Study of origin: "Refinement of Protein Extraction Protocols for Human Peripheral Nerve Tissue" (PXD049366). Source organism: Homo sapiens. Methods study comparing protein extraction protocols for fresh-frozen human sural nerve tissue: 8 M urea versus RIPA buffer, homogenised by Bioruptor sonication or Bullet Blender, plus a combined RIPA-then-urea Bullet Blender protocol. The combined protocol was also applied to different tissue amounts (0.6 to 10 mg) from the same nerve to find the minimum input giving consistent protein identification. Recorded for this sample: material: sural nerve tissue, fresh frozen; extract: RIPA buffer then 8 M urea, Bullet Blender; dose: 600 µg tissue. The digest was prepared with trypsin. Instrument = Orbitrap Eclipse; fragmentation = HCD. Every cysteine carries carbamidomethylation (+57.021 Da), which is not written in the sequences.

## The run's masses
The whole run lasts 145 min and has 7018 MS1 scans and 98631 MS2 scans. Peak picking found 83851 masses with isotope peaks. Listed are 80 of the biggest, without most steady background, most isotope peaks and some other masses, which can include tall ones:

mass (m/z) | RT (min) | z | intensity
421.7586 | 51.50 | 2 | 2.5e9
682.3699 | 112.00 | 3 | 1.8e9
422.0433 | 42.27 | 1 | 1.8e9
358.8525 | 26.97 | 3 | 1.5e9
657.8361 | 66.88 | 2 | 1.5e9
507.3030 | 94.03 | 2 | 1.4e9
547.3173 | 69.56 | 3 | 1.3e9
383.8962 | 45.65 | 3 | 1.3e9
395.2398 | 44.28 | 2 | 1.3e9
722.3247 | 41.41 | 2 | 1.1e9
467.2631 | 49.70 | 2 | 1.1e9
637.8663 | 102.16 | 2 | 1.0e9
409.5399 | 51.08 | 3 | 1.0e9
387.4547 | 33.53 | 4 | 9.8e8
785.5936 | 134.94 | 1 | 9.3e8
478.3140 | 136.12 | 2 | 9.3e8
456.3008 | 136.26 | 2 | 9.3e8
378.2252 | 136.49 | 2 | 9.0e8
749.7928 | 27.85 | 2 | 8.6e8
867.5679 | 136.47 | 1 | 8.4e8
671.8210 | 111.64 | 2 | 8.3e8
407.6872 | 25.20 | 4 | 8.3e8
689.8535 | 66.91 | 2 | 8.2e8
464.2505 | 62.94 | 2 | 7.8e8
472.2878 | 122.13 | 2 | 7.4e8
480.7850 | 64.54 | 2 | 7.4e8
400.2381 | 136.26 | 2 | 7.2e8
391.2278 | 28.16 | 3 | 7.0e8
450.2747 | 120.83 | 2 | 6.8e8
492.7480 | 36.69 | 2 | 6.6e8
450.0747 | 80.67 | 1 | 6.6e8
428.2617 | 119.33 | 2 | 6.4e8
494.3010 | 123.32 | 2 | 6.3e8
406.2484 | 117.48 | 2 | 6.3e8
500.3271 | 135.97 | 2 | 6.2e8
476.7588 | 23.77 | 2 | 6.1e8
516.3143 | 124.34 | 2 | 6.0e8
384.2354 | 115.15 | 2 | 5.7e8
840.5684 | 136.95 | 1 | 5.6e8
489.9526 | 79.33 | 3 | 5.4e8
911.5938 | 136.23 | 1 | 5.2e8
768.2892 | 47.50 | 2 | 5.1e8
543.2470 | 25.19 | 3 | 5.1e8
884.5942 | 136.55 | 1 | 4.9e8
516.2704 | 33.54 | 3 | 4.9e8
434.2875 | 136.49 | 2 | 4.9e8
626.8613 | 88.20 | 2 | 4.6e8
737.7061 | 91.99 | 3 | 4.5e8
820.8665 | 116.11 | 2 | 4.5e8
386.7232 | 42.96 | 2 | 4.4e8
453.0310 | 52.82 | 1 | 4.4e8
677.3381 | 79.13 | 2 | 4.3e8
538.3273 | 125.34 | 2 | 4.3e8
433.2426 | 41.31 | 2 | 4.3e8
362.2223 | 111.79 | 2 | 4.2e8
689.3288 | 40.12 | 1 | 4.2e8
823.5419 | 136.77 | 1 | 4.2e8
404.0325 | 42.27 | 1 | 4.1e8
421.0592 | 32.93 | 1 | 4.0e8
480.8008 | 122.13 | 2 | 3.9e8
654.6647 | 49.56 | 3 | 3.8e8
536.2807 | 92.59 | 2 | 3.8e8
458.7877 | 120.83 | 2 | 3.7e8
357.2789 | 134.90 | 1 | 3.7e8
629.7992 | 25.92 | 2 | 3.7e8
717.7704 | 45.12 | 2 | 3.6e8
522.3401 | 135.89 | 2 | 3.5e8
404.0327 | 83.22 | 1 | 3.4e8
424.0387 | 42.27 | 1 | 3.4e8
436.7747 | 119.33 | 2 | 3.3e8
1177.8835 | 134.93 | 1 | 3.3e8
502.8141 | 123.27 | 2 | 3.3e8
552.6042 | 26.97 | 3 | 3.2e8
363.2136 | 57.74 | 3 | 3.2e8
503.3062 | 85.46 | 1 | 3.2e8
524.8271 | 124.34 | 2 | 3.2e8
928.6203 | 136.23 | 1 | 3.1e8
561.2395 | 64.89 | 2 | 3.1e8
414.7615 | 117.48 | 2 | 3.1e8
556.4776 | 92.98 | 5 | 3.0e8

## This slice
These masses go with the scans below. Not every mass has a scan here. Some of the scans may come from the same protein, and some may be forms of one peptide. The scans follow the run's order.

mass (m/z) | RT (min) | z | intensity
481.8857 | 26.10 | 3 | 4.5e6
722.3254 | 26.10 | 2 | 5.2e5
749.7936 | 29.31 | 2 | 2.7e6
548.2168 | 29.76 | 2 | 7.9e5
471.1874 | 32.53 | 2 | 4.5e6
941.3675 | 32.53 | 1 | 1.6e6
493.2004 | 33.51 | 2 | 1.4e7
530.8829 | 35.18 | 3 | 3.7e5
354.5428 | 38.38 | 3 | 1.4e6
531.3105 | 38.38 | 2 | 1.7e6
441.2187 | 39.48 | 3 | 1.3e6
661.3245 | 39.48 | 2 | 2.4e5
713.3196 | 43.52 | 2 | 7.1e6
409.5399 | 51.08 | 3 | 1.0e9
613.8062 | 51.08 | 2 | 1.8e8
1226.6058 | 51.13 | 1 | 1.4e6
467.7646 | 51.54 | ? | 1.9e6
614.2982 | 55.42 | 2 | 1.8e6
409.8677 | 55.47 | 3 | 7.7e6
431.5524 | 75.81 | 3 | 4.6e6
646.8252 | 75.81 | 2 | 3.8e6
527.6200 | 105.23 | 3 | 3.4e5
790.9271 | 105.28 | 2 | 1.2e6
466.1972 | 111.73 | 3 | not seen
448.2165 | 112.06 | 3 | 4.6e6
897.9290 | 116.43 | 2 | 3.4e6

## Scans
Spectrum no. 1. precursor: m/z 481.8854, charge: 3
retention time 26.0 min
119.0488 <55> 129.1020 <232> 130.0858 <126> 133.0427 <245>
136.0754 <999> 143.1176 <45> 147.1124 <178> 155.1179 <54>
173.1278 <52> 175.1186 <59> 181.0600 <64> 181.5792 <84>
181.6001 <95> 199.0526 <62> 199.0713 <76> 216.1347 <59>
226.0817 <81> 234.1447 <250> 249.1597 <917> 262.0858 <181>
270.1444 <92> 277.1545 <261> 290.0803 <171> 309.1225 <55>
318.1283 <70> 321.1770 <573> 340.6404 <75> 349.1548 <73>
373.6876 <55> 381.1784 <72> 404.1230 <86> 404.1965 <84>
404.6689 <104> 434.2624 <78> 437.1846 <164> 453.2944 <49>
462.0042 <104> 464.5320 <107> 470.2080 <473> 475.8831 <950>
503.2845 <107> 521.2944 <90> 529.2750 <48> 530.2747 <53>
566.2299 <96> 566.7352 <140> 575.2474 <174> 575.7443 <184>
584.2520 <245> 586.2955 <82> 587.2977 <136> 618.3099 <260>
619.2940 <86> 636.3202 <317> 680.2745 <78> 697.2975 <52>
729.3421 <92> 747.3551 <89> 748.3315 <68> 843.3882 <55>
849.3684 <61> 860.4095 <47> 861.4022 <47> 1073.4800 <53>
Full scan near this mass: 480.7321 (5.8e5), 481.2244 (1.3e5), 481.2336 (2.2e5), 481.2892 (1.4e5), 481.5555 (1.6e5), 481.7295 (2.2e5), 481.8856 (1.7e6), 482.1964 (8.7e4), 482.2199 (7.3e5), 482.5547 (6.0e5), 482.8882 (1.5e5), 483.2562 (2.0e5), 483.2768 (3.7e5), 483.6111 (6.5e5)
Possible sequences:
1. YICENQDSISSK	firm
Marked peaks:
mz,ion
129.1020,y1-H2O
130.0858,y1-NH3
133.0427,immonium C(cam)
136.0754,immonium Y
147.1124,y1
216.1347,y2-H2O
234.1447,y2
249.1597,a2
262.0858,int(CE-CO)
277.1545,b2
290.0803,int(CE)
321.1770,y3
373.6876,y7-H2O++
404.1230,int(CEN)
434.2624,y4
437.1846,b3
475.8831,precursor-H2O+++
503.2845,y5-H2O
521.2944,y5
566.2299,b4
575.2474,y10-H2O++
575.7443,y10-NH3++
584.2520,y10++
618.3099,y6-H2O
619.2940,y6-NH3
636.3202,y6
680.2745,b5
747.3551,y7-NH3
860.4095,y8-H2O
861.4022,y8-NH3

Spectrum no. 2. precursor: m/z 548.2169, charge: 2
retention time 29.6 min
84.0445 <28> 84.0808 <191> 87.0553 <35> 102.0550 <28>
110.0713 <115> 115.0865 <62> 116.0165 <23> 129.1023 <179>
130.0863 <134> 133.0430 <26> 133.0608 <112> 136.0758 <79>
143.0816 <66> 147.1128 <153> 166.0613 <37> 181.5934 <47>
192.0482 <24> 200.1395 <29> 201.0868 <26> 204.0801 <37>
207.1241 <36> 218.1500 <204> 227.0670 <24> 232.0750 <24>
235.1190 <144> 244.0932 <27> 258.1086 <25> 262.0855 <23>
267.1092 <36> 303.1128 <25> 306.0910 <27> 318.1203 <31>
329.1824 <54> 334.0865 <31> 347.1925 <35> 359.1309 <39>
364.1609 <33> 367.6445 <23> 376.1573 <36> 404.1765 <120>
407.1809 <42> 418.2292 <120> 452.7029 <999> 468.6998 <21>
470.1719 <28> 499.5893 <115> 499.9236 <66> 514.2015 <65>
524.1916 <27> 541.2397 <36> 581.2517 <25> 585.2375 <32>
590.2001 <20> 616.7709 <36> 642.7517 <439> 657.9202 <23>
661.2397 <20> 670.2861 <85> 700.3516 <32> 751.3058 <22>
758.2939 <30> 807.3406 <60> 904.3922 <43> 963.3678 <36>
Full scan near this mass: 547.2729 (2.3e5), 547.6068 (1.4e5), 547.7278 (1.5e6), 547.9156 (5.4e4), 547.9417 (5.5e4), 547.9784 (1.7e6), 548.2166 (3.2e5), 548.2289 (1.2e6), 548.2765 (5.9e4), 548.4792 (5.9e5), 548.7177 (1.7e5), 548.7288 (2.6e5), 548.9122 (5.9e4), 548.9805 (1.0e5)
Possible sequences: no peptide assigned

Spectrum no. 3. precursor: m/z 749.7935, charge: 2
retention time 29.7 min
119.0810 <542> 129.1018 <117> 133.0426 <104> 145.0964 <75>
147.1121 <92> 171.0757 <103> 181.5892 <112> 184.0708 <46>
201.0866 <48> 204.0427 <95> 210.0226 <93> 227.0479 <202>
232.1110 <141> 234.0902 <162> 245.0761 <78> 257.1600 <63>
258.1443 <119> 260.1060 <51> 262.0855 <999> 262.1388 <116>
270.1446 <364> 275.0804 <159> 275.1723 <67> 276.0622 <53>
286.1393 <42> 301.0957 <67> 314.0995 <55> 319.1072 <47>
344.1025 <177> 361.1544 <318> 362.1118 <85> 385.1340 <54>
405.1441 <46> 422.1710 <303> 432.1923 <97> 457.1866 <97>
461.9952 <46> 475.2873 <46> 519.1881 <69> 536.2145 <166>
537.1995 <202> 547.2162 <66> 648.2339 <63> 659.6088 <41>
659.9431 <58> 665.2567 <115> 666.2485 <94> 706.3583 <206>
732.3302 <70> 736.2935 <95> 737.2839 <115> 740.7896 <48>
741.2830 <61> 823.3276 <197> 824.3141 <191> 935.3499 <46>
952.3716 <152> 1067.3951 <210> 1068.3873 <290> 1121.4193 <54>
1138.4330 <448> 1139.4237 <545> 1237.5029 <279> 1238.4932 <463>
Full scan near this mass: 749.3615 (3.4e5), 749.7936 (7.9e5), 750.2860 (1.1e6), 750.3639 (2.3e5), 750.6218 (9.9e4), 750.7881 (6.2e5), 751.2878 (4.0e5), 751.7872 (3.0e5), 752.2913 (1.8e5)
Possible sequences:
1. TCVADESAENCDK	firm
Marked peaks:
mz,ion
129.1018,y1-H2O
133.0426,immonium C(cam)
147.1121,y1
201.0866,int(AE)
232.1110,int(CV-CO)
234.0902,a2
245.0761,int(DE)
260.1060,int(CV)
262.0855,b2
262.1388,y2
275.0804,int(NC)
286.1393,int(VAD)
361.1544,b3
405.1441,y3-NH3
422.1710,y3
432.1923,b4
519.1881,y4-NH3
536.2145,y4
547.2162,b5
648.2339,y5-NH3
665.2567,y5
736.2935,y6
740.7896,precursor-H2O++
741.2830,precursor-NH3++
823.3276,y7
935.3499,y8-NH3
952.3716,y8
1067.3951,y9
1138.4330,y10
1237.5029,y11

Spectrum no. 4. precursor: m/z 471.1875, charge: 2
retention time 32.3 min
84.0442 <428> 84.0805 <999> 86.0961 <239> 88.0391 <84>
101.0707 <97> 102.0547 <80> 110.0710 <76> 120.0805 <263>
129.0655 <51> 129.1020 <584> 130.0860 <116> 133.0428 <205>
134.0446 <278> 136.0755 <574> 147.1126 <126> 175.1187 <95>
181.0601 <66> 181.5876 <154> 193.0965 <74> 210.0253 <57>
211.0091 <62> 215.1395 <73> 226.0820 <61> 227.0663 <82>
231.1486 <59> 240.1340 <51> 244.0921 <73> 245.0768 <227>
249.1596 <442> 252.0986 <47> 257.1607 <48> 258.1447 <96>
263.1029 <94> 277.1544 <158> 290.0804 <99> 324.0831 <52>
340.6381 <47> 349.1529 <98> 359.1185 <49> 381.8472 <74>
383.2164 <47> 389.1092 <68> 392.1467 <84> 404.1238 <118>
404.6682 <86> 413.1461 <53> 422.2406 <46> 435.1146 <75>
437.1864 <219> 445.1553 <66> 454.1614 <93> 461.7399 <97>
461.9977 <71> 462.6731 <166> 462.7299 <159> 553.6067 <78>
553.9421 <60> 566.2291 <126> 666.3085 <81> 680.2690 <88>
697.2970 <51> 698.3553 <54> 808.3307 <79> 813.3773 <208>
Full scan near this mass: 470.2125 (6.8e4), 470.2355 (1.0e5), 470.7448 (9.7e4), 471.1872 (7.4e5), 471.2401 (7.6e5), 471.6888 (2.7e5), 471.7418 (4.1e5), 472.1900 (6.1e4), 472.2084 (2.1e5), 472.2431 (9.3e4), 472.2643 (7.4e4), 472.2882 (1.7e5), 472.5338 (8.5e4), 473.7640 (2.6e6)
Against scan 1, this peptide measures about 502.27 Da lighter. Shared peaks include scan 1's b2, b3, b4 and b5. Shifted by that mass: that scan's y6 to 134.0446 (y1 here).
Possible sequences:
1. YICENQD	good
Marked peaks:
mz,ion
84.0442,immonium E-H2O
86.0961,immonium L/I
88.0391,immonium D
101.0707,immonium Q
102.0547,immonium E
133.0428,immonium C(cam)
134.0446,y1
136.0755,immonium Y
244.0921,y2-H2O
245.0768,y2-NH3
249.1596,a2
277.1544,b2
359.1185,y3-NH3
404.1238,int(CEN)
437.1864,b3
462.6731,precursor-NH3++
566.2291,b4
680.2690,b5
808.3307,b6

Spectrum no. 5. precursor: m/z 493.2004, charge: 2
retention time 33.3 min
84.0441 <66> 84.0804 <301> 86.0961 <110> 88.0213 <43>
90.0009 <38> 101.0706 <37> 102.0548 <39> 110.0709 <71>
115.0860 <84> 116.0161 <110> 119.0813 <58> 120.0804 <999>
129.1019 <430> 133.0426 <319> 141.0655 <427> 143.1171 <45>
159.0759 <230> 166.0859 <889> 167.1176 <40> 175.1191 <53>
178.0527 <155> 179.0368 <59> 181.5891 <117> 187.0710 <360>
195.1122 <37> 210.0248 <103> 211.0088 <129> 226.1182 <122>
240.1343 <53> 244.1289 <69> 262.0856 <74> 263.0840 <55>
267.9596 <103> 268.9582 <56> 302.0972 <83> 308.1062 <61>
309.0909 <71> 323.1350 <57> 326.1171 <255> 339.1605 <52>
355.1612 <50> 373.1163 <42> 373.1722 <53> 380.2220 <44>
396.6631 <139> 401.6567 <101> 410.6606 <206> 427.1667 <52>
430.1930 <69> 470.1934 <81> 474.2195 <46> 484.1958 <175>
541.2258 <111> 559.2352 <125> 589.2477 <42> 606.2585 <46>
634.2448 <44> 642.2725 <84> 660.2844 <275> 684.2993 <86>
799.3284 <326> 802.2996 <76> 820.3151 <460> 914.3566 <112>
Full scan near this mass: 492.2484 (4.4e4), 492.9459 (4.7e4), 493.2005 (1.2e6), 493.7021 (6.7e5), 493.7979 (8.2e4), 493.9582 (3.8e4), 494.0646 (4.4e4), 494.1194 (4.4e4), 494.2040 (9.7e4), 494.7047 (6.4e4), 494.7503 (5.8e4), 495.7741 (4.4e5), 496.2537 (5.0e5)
Possible sequences:
1. ADDKETCF	firm
Marked peaks:
mz,ion
84.0441,immonium E-H2O
84.0804,immonium K-NH3
102.0548,immonium E
120.0804,immonium F
133.0426,immonium C(cam)
159.0759,a2
166.0859,y1
187.0710,b2
244.1289,int(DK)
262.0856,int(TC)
302.0972,b3
308.1062,y2-H2O
326.1171,y2
355.1612,int(DKE-H2O)
373.1722,int(DKE)
401.6567,b7-H2O++
410.6606,b7++
427.1667,y3
430.1930,b4
474.2195,int(DKET)
484.1958,precursor-H2O++
541.2258,b5-H2O
559.2352,b5
642.2725,b6-H2O
660.2844,b6
684.2993,y5
799.3284,y6
802.2996,b7-H2O
820.3151,b7
914.3566,y7

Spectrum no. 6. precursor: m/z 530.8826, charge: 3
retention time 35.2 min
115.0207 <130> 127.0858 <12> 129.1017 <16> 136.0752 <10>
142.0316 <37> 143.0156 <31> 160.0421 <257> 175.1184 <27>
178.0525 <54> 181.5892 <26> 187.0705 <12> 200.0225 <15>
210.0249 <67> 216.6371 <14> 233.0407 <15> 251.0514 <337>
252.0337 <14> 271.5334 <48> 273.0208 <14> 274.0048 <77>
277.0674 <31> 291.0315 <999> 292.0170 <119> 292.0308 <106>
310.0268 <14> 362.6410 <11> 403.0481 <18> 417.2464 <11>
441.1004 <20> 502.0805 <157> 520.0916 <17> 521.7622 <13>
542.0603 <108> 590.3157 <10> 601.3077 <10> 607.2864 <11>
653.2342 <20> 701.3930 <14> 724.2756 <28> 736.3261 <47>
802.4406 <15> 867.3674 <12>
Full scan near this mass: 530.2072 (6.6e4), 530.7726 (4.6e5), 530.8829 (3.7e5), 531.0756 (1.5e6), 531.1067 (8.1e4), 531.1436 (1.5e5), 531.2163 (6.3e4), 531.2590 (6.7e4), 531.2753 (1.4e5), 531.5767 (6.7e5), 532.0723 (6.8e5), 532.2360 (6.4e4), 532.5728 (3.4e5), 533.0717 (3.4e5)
Possible sequences:
1. RETYGEMADCCAK	fair
Marked peaks:
mz,ion
129.1017,y1-H2O
136.0752,immonium Y
362.6410,y6++
607.2864,b5
653.2342,y5
724.2756,y6
736.3261,b6
867.3674,b7

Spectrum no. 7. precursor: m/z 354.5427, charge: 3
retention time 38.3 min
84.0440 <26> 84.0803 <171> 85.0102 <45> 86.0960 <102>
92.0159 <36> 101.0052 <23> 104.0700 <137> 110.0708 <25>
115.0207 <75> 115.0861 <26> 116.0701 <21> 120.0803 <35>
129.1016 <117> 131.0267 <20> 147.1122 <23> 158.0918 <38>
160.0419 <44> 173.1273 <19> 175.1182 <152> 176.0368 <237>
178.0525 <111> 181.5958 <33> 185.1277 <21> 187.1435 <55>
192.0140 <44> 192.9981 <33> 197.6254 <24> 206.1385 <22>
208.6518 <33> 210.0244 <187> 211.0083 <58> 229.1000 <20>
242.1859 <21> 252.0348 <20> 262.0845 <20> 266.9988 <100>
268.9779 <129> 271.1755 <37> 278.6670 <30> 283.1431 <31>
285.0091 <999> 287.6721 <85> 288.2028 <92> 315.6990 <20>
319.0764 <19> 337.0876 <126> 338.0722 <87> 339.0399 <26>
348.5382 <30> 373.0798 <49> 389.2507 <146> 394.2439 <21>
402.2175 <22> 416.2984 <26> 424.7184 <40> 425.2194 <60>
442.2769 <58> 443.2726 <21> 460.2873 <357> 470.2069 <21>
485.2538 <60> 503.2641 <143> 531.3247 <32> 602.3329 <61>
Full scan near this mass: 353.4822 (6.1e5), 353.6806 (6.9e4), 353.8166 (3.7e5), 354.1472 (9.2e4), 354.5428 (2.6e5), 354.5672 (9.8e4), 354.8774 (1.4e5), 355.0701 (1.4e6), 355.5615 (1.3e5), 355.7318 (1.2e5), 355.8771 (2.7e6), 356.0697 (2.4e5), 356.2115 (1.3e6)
Possible sequences:
1. KLCTVATLR	firm
Marked peaks:
mz,ion
84.0803,immonium K-NH3
86.0960,immonium L/I
158.0918,y1-NH3
175.1182,y1
242.1859,b2
271.1755,y2-NH3
288.2028,y2
348.5382,precursor-H2O+++
389.2507,y3
402.2175,b3
442.2769,y4-H2O
460.2873,y4
485.2538,b4-H2O
503.2641,b4
602.3329,b5

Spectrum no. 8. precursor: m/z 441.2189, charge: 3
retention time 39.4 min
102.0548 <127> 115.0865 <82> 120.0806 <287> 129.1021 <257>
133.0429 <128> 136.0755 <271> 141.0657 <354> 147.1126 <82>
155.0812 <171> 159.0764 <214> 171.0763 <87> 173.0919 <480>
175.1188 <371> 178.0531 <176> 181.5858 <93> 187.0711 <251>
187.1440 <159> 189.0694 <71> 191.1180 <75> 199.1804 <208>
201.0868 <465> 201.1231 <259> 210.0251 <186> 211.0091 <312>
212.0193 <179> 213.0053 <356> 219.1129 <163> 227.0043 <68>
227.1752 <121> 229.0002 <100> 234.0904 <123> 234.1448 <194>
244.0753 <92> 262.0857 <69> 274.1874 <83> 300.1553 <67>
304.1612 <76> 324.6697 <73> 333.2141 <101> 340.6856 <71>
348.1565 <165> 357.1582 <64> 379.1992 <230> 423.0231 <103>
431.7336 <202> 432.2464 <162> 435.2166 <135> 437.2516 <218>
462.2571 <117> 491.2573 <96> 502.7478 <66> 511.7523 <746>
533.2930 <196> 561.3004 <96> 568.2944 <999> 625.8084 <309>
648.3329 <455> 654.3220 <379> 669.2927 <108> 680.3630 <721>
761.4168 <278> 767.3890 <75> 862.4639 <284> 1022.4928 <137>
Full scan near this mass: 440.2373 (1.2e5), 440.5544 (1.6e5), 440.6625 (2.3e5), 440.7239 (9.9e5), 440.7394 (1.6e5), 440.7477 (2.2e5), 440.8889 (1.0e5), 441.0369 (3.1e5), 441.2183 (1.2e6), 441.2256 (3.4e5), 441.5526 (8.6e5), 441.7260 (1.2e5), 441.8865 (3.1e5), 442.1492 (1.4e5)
Possible sequences:
1. ADICTLSEKER	firm
Marked peaks:
mz,ion
102.0548,immonium E
133.0429,immonium C(cam)
159.0764,a2
175.1188,y1
187.0711,b2
300.1553,b3
304.1612,y2
324.6697,y5++
379.1992,y9+++
431.7336,y7++
435.2166,precursor-H2O+++
502.7478,y8-H2O++
511.7523,y8++
561.3004,y4
568.2944,y9++
625.8084,y10++
648.3329,y5
761.4168,y6
862.4639,y7
1022.4928,y8

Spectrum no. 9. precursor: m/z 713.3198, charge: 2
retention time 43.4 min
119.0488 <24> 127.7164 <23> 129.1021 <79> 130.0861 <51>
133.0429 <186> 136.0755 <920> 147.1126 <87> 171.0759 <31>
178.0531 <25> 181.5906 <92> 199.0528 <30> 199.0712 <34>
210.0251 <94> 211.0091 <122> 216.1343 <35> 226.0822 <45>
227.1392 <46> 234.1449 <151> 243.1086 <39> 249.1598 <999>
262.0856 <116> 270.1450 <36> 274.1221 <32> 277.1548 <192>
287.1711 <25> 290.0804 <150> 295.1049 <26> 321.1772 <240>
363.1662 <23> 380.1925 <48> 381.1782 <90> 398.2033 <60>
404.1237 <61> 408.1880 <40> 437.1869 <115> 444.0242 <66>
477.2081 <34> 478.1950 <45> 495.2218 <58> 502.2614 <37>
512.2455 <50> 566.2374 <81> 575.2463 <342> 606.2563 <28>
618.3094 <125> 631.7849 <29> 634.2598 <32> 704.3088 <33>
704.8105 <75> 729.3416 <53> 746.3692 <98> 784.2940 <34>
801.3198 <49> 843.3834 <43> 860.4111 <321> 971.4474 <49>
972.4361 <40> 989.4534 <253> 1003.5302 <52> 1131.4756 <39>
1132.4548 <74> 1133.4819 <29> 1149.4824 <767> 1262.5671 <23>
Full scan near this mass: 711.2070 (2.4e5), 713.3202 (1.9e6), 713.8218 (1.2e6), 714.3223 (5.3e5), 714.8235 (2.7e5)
Relative to scan 1, this peptide measures about 18.01 Da lighter. Shared peaks include scan 1's b2, b3, y1, y2 and y3. Shifted by that mass, divided by the ion's charge: that scan's y6 to 618.3094, y10++ to 575.2463.
Possible sequences:
1. YICENQD[Dehydrated]SISSK	fair
2. YICENQDS[Dehydrated]ISSK	speculative
The fragments leave the site open.
Marked peaks for the first candidate:
mz,ion
129.1021,y1-H2O
130.0861,y1-NH3
133.0429,immonium C(cam)
136.0755,immonium Y
147.1126,y1
216.1343,y2-H2O
226.0822,int(QD[Dehydrated])
234.1449,y2
243.1086,int(NQ)
249.1598,a2
262.0856,int(CE-CO)
274.1221,int(IC)
277.1548,b2
290.0804,int(CE)
321.1772,y3
404.1237,int(CEN)
437.1869,b3
575.2463,y10++
618.3094,y6
631.7849,y11++
704.3088,precursor-H2O++
704.8105,precursor-NH3++
729.3416,y7-NH3
746.3692,y7
843.3834,y8-NH3
860.4111,y8
971.4474,y9-H2O
972.4361,y9-NH3
989.4534,y9
1131.4756,y10-H2O
1132.4548,y10-NH3
1149.4824,y10
1262.5671,y11

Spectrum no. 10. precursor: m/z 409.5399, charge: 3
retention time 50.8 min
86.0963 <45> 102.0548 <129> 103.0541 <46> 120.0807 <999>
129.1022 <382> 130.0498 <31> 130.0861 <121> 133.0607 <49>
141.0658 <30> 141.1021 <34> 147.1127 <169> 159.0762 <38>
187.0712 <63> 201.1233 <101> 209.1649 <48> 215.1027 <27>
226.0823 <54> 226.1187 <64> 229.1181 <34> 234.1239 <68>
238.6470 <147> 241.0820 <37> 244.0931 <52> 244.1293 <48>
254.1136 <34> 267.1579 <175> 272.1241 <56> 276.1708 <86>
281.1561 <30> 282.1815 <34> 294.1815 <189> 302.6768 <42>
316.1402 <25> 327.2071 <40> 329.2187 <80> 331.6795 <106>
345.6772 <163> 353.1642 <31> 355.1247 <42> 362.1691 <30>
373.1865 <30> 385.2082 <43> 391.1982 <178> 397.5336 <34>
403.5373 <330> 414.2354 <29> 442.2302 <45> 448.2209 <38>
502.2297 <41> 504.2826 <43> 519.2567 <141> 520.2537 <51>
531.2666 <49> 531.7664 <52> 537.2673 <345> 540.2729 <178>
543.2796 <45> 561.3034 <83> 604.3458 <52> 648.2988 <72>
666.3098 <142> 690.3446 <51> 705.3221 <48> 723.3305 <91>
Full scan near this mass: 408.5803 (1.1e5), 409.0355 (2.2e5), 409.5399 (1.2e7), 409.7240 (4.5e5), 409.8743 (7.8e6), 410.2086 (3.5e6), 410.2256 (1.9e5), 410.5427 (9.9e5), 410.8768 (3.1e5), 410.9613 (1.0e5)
Possible sequences:
1. FKDLGEENFK	firm
Marked peaks:
mz,ion
86.0963,immonium L/I
102.0548,immonium E
120.0807,immonium F
129.1022,y1-H2O
130.0861,y1-NH3
147.1127,y1
159.0762,int(GE-CO)
187.0712,int(GE)
201.1233,int(DL-CO)
226.0823,int(EN-H2O)
229.1181,int(DL)
244.0931,int(EN)
244.1293,b4-NH3++
276.1708,b2
281.1561,b5++
294.1815,y2
345.6772,b6++
353.1642,y6-H2O++
362.1691,y6++
373.1865,b3-H2O
391.1982,b3
403.5373,precursor-H2O+++
414.2354,int(KDLG)
504.2826,b4
519.2567,y4-H2O
531.2666,y9-H2O++
531.7664,y9-H2O++ iso1
537.2673,y4
540.2729,y9++
561.3034,b5
648.2988,y5-H2O
666.3098,y5
690.3446,b6
705.3221,y6-H2O
723.3305,y6

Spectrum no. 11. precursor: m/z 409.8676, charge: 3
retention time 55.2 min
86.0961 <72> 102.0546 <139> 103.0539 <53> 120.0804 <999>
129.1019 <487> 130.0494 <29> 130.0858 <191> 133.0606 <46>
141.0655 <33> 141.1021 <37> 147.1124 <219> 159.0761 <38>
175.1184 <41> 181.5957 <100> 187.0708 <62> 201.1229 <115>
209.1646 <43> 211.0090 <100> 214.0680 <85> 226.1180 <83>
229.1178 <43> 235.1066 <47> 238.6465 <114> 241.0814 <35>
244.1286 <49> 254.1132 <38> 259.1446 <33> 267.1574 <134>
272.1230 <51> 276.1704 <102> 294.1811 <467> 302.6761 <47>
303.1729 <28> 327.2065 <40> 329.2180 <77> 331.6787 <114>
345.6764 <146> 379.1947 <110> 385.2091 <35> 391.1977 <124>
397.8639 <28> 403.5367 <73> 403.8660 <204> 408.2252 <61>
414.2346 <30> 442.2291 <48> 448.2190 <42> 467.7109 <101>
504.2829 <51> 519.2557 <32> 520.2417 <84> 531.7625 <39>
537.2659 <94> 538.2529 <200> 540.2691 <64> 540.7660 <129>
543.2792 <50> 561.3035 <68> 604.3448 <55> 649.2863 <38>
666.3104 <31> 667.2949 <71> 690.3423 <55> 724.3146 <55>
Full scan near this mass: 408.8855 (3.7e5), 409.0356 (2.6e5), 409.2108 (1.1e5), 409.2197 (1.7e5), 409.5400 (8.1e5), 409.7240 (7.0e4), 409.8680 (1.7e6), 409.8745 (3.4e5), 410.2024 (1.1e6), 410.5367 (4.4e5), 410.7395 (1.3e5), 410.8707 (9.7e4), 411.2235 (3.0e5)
Against scan 10, the neutral mass is about 0.98 Da heavier. The peaks in common include scan 10's b2, b3, b4, b5, b6, b6++, y1 and y2. Moved by the same mass, divided by the ion's charge: that scan's y4 to 538.2529, y5 to 667.2949, y6 to 724.3146, y9++ to 540.7660.
Possible sequences:
1. FKDLGEEN[Deamidated]FK	good
Marked peaks:
mz,ion
86.0961,immonium L/I
102.0546,immonium E
120.0804,immonium F
129.1019,y1-H2O
130.0858,y1-NH3
147.1124,y1
159.0761,int(GE-CO)
187.0708,int(GE)
201.1229,int(DL-CO)
229.1178,int(DL)
244.1286,b4-NH3++
259.1446,b2-NH3
276.1704,b2
294.1811,y2
345.6764,b6++
391.1977,b3
403.8660,precursor-H2O+++
414.2346,int(KDLG)
467.7109,b8++
504.2829,b4
520.2417,y4-H2O
531.7625,y9-H2O++
538.2529,y4
540.7660,y9++
561.3035,b5
649.2863,y5-H2O
667.2949,y5
690.3423,b6
724.3146,y6

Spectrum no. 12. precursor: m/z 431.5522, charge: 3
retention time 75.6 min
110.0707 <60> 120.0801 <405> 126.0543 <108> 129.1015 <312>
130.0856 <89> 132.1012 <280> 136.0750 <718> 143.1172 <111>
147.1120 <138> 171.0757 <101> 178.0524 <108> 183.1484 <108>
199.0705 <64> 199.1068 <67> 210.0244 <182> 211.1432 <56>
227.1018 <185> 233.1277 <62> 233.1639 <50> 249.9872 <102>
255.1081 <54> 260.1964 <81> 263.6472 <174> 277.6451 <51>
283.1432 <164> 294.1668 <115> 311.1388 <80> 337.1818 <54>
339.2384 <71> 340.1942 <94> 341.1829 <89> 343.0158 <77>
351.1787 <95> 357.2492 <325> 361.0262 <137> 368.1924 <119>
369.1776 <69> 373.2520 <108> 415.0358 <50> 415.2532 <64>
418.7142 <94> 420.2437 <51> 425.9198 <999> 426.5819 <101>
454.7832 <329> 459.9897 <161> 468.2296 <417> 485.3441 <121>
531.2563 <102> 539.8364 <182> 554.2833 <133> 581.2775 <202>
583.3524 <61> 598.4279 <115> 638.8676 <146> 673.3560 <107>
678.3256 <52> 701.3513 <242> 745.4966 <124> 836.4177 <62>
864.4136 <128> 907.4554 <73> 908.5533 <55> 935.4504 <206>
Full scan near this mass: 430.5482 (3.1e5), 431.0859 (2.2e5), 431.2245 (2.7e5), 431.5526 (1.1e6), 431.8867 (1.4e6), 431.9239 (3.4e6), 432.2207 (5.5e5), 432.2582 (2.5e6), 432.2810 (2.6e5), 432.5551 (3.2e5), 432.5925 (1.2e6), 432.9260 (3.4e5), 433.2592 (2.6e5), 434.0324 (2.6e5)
Possible sequences:
1. RHPYFYAPEL	firm
Marked peaks:
mz,ion
110.0707,immonium H
120.0801,immonium F
132.1012,y1
136.0750,immonium Y
277.6451,b4++
294.1668,b2
351.1787,b5++
468.2296,b7++
554.2833,b4
581.2775,b9++
673.3560,a5
701.3513,b5
836.4177,a6
864.4136,b6
907.4554,a7
935.4504,b7

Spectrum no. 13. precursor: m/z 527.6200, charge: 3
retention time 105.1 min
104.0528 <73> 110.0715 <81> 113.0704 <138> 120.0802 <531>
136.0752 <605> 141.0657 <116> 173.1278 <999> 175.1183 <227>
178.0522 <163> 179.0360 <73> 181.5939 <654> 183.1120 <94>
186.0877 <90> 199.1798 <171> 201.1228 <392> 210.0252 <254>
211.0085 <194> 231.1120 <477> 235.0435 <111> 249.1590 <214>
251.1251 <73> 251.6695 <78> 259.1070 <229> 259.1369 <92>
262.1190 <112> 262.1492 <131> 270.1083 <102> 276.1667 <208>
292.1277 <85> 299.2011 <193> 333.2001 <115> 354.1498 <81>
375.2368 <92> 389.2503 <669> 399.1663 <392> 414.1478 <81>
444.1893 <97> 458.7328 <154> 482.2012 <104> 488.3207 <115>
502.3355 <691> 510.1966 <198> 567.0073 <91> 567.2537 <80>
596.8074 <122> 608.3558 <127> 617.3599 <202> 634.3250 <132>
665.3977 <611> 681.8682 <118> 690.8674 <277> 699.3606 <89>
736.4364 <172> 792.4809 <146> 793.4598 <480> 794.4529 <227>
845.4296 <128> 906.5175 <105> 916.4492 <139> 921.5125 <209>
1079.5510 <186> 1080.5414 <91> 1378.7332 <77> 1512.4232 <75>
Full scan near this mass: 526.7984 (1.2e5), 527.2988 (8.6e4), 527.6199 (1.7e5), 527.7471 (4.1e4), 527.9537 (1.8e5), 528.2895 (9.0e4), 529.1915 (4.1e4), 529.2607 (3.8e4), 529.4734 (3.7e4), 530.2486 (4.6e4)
Possible sequences:
1. SIIGMGTGAGAYILTR	firm
Marked peaks:
mz,ion
104.0528,immonium M
136.0752,immonium Y
173.1278,a2
175.1183,y1
183.1120,b2-H2O
186.0877,int(GAG)
201.1228,b2
251.6695,y4++
259.1369,y2-NH3
276.1667,y2
292.1277,int(GAY)
333.2001,y5++
389.2503,y3
502.3355,y4
596.8074,y12-H2O++
634.3250,y13++
665.3977,y5
681.8682,y14-H2O++
690.8674,y14++
736.4364,y6
793.4598,y7
845.4296,b10
916.4492,b11
921.5125,y9

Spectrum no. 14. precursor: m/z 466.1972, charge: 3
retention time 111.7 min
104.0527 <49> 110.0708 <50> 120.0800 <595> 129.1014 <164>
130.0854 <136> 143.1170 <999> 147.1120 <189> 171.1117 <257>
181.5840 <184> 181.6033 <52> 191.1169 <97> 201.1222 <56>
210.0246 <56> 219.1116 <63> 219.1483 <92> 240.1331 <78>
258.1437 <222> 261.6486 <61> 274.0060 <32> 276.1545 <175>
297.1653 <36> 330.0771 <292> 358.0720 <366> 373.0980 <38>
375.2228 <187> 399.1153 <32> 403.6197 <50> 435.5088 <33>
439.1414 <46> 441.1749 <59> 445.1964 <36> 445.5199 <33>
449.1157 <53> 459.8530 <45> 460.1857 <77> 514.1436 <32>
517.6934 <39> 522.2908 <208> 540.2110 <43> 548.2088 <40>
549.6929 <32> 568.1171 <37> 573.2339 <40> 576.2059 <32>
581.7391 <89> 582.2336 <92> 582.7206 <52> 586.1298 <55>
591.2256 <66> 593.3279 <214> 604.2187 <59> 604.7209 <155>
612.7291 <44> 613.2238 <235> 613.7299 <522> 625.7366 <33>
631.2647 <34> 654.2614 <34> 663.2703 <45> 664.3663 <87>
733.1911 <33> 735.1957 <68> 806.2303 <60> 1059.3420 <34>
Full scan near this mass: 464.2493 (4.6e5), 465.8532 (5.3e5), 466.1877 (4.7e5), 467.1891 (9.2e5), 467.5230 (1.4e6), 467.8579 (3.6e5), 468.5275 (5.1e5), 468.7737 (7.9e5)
Possible sequences:
1. AVM[Oxidation]DDFAAFVEK with a calcium ion in place of two protons (+37.947 Da) (unlocalised)	good
Marked peaks:
mz,ion
104.0527,immonium M
120.0800,immonium F
129.1014,y1-H2O
130.0854,y1-NH3
143.1170,a2
147.1120,y1
171.1117,b2
191.1169,int(FA-CO)
219.1116,int(FA)
258.1437,y2-H2O
261.6486,y4++
276.1545,y2
297.1653,y5++
375.2228,y3
460.1857,precursor-H2O+++
522.2908,y4
581.7391,y10-CH4SO++
593.3279,y5
613.7299,y10++
654.2614,y11-H2O++
663.2703,y11++
664.3663,y6

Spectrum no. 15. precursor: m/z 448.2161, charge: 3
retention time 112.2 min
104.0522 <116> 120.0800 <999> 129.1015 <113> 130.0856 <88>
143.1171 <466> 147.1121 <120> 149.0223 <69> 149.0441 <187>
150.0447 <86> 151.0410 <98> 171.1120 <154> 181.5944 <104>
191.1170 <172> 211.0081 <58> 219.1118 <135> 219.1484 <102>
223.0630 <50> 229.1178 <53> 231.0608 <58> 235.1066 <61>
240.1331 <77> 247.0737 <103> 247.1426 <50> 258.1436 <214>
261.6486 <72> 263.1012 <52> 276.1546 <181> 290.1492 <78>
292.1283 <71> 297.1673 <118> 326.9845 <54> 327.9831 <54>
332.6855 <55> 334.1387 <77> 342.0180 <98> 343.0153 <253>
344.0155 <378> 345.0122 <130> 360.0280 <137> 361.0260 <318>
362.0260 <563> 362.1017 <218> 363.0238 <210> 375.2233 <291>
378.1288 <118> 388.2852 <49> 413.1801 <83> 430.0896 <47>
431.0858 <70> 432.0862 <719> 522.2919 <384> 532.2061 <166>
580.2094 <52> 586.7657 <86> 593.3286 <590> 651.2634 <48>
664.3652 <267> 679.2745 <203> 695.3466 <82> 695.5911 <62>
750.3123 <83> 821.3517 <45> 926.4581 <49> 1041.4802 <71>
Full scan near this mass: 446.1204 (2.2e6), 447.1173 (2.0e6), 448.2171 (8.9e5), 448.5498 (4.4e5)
Against scan 14, the neutral mass is about 53.94 Da lighter. Shared peaks include scan 14's y1, y2, y3, y4, y4++, y5, y5++ and y6. Shifted by that mass, divided by the ion's charge: that scan's y10++ to 586.7657.
Possible sequences:
1. AVMDDFAAFVEK	firm
Marked peaks:
mz,ion
104.0522,immonium M
120.0800,immonium F
129.1015,y1-H2O
130.0856,y1-NH3
143.1171,a2
147.1121,y1
171.1120,b2
191.1170,int(FA-CO)
219.1118,int(FA)
219.1484,int(FV-CO)
229.1178,int(VE)
231.0608,int(DD)
235.1066,int(DF-CO)
247.0737,int(MD)
247.1426,int(FV)
258.1436,y2-H2O
261.6486,y4++
263.1012,int(DF)
276.1546,y2
290.1492,int(FAA)
297.1673,y5++
332.6855,y6++
334.1387,int(DFA)
362.1017,int(MDD)
375.2233,y3
378.1288,int(DDF)
522.2919,y4
532.2061,b5
586.7657,y10++
593.3286,y5
664.3652,y6
679.2745,b6
750.3123,b7
821.3517,b8
926.4581,y8
1041.4802,y9

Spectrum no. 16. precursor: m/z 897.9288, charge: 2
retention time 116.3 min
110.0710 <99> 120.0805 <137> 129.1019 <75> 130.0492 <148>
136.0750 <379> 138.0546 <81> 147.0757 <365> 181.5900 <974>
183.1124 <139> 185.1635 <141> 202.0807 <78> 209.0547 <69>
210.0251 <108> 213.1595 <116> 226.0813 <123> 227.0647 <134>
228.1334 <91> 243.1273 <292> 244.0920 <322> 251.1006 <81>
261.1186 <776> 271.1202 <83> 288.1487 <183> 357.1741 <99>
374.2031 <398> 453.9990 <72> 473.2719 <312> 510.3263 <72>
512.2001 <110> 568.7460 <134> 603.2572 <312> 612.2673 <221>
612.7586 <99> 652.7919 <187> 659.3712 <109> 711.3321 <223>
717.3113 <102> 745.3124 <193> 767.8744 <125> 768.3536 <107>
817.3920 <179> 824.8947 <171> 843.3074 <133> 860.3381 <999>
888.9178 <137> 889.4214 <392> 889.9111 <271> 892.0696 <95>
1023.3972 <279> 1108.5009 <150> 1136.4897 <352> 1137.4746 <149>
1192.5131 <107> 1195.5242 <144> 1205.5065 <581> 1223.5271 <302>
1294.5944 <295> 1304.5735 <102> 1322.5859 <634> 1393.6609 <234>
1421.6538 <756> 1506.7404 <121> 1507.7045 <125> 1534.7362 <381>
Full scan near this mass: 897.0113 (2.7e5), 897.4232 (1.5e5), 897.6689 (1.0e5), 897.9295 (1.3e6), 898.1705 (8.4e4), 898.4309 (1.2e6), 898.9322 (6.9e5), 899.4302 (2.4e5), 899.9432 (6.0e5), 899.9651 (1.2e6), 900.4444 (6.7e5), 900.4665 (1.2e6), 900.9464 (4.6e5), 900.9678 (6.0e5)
Possible sequences:
1. RMPCAEDYLSVVLNQ	firm
Marked peaks:
mz,ion
130.0492,y1-NH3
136.0750,immonium Y
147.0757,y1
185.1635,int(VL-CO)
213.1595,int(VL)
228.1334,int(LN)
244.0920,y2-NH3
261.1186,y2
271.1202,b2-NH3
288.1487,b2
357.1741,y3-NH3
374.2031,y3
473.2719,y4
512.2001,b8++
568.7460,b9++
603.2572,b10-H2O++
612.2673,b10++
652.7919,b11-H2O++
659.3712,y6
711.3321,b12++
717.3113,a6
745.3124,b6
767.8744,b13++
824.8947,b14++
843.3074,b7-NH3
860.3381,b7
888.9178,precursor-H2O++
889.4214,precursor-NH3++
1023.3972,b8
1136.4897,b9
1195.5242,a10
1205.5065,b10-H2O
1223.5271,b10
1294.5944,a11
1304.5735,b11-H2O
1322.5859,b11
1393.6609,a12
1421.6538,b12
1506.7404,a13
1507.7045,y13
1534.7362,b13

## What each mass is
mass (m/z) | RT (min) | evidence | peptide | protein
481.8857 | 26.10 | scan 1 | YICENQDSISSK | ALB
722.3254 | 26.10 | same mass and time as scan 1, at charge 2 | YICENQDSISSK | ALB
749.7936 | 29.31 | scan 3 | TCVADESAENCDK | ALB
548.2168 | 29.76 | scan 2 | unknown | -
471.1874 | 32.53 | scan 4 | YICENQD | ALB
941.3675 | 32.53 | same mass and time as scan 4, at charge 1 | YICENQD | ALB
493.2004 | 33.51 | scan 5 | ADDKETCF | ALB
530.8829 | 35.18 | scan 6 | RETYGEMADCCAK (uncertain) | ALB, if the peptide is right
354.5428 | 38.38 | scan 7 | KLCTVATLR | ALB
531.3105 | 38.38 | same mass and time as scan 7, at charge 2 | KLCTVATLR | ALB
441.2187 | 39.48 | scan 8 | ADICTLSEKER | ALB
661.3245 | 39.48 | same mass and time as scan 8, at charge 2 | ADICTLSEKER | ALB
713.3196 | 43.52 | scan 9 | YICENQD[Dehydrated]SISSK (site uncertain) | ALB
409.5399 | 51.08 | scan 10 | FKDLGEENFK | ALB
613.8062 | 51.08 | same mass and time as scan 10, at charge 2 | FKDLGEENFK | ALB
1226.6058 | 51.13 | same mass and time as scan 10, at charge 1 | FKDLGEENFK | ALB
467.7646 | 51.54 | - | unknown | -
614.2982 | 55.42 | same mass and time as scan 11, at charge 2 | FKDLGEEN[Deamidated]FK | ALB
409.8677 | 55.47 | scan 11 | FKDLGEEN[Deamidated]FK | ALB
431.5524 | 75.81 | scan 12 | RHPYFYAPEL | ALB
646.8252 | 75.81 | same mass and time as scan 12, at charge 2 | RHPYFYAPEL | ALB
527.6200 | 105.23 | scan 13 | SIIGMGTGAGAYILTR | NDRG1
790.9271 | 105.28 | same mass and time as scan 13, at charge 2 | SIIGMGTGAGAYILTR | NDRG1
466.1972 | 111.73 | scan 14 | AVM[Oxidation]DDFAAFVEK plus a calcium ion in place of two protons (+37.947 Da), site not determined | ALB
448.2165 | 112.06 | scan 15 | AVMDDFAAFVEK | ALB
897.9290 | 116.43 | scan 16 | RMPCAEDYLSVVLNQ | ALB

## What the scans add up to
- Scans 1, 3, 4, 5, 7, 8, 9, 10, 11, 12, 14, 15 and 16: 10 peptides of Albumin (ALB, P02768). These scans cover residues 35-44, 76-88, 97-105, 169-178, 287-298, 469-483, 535-545, 570-581 and 585-592 of its 609 residues. Scan 6 may belong here too.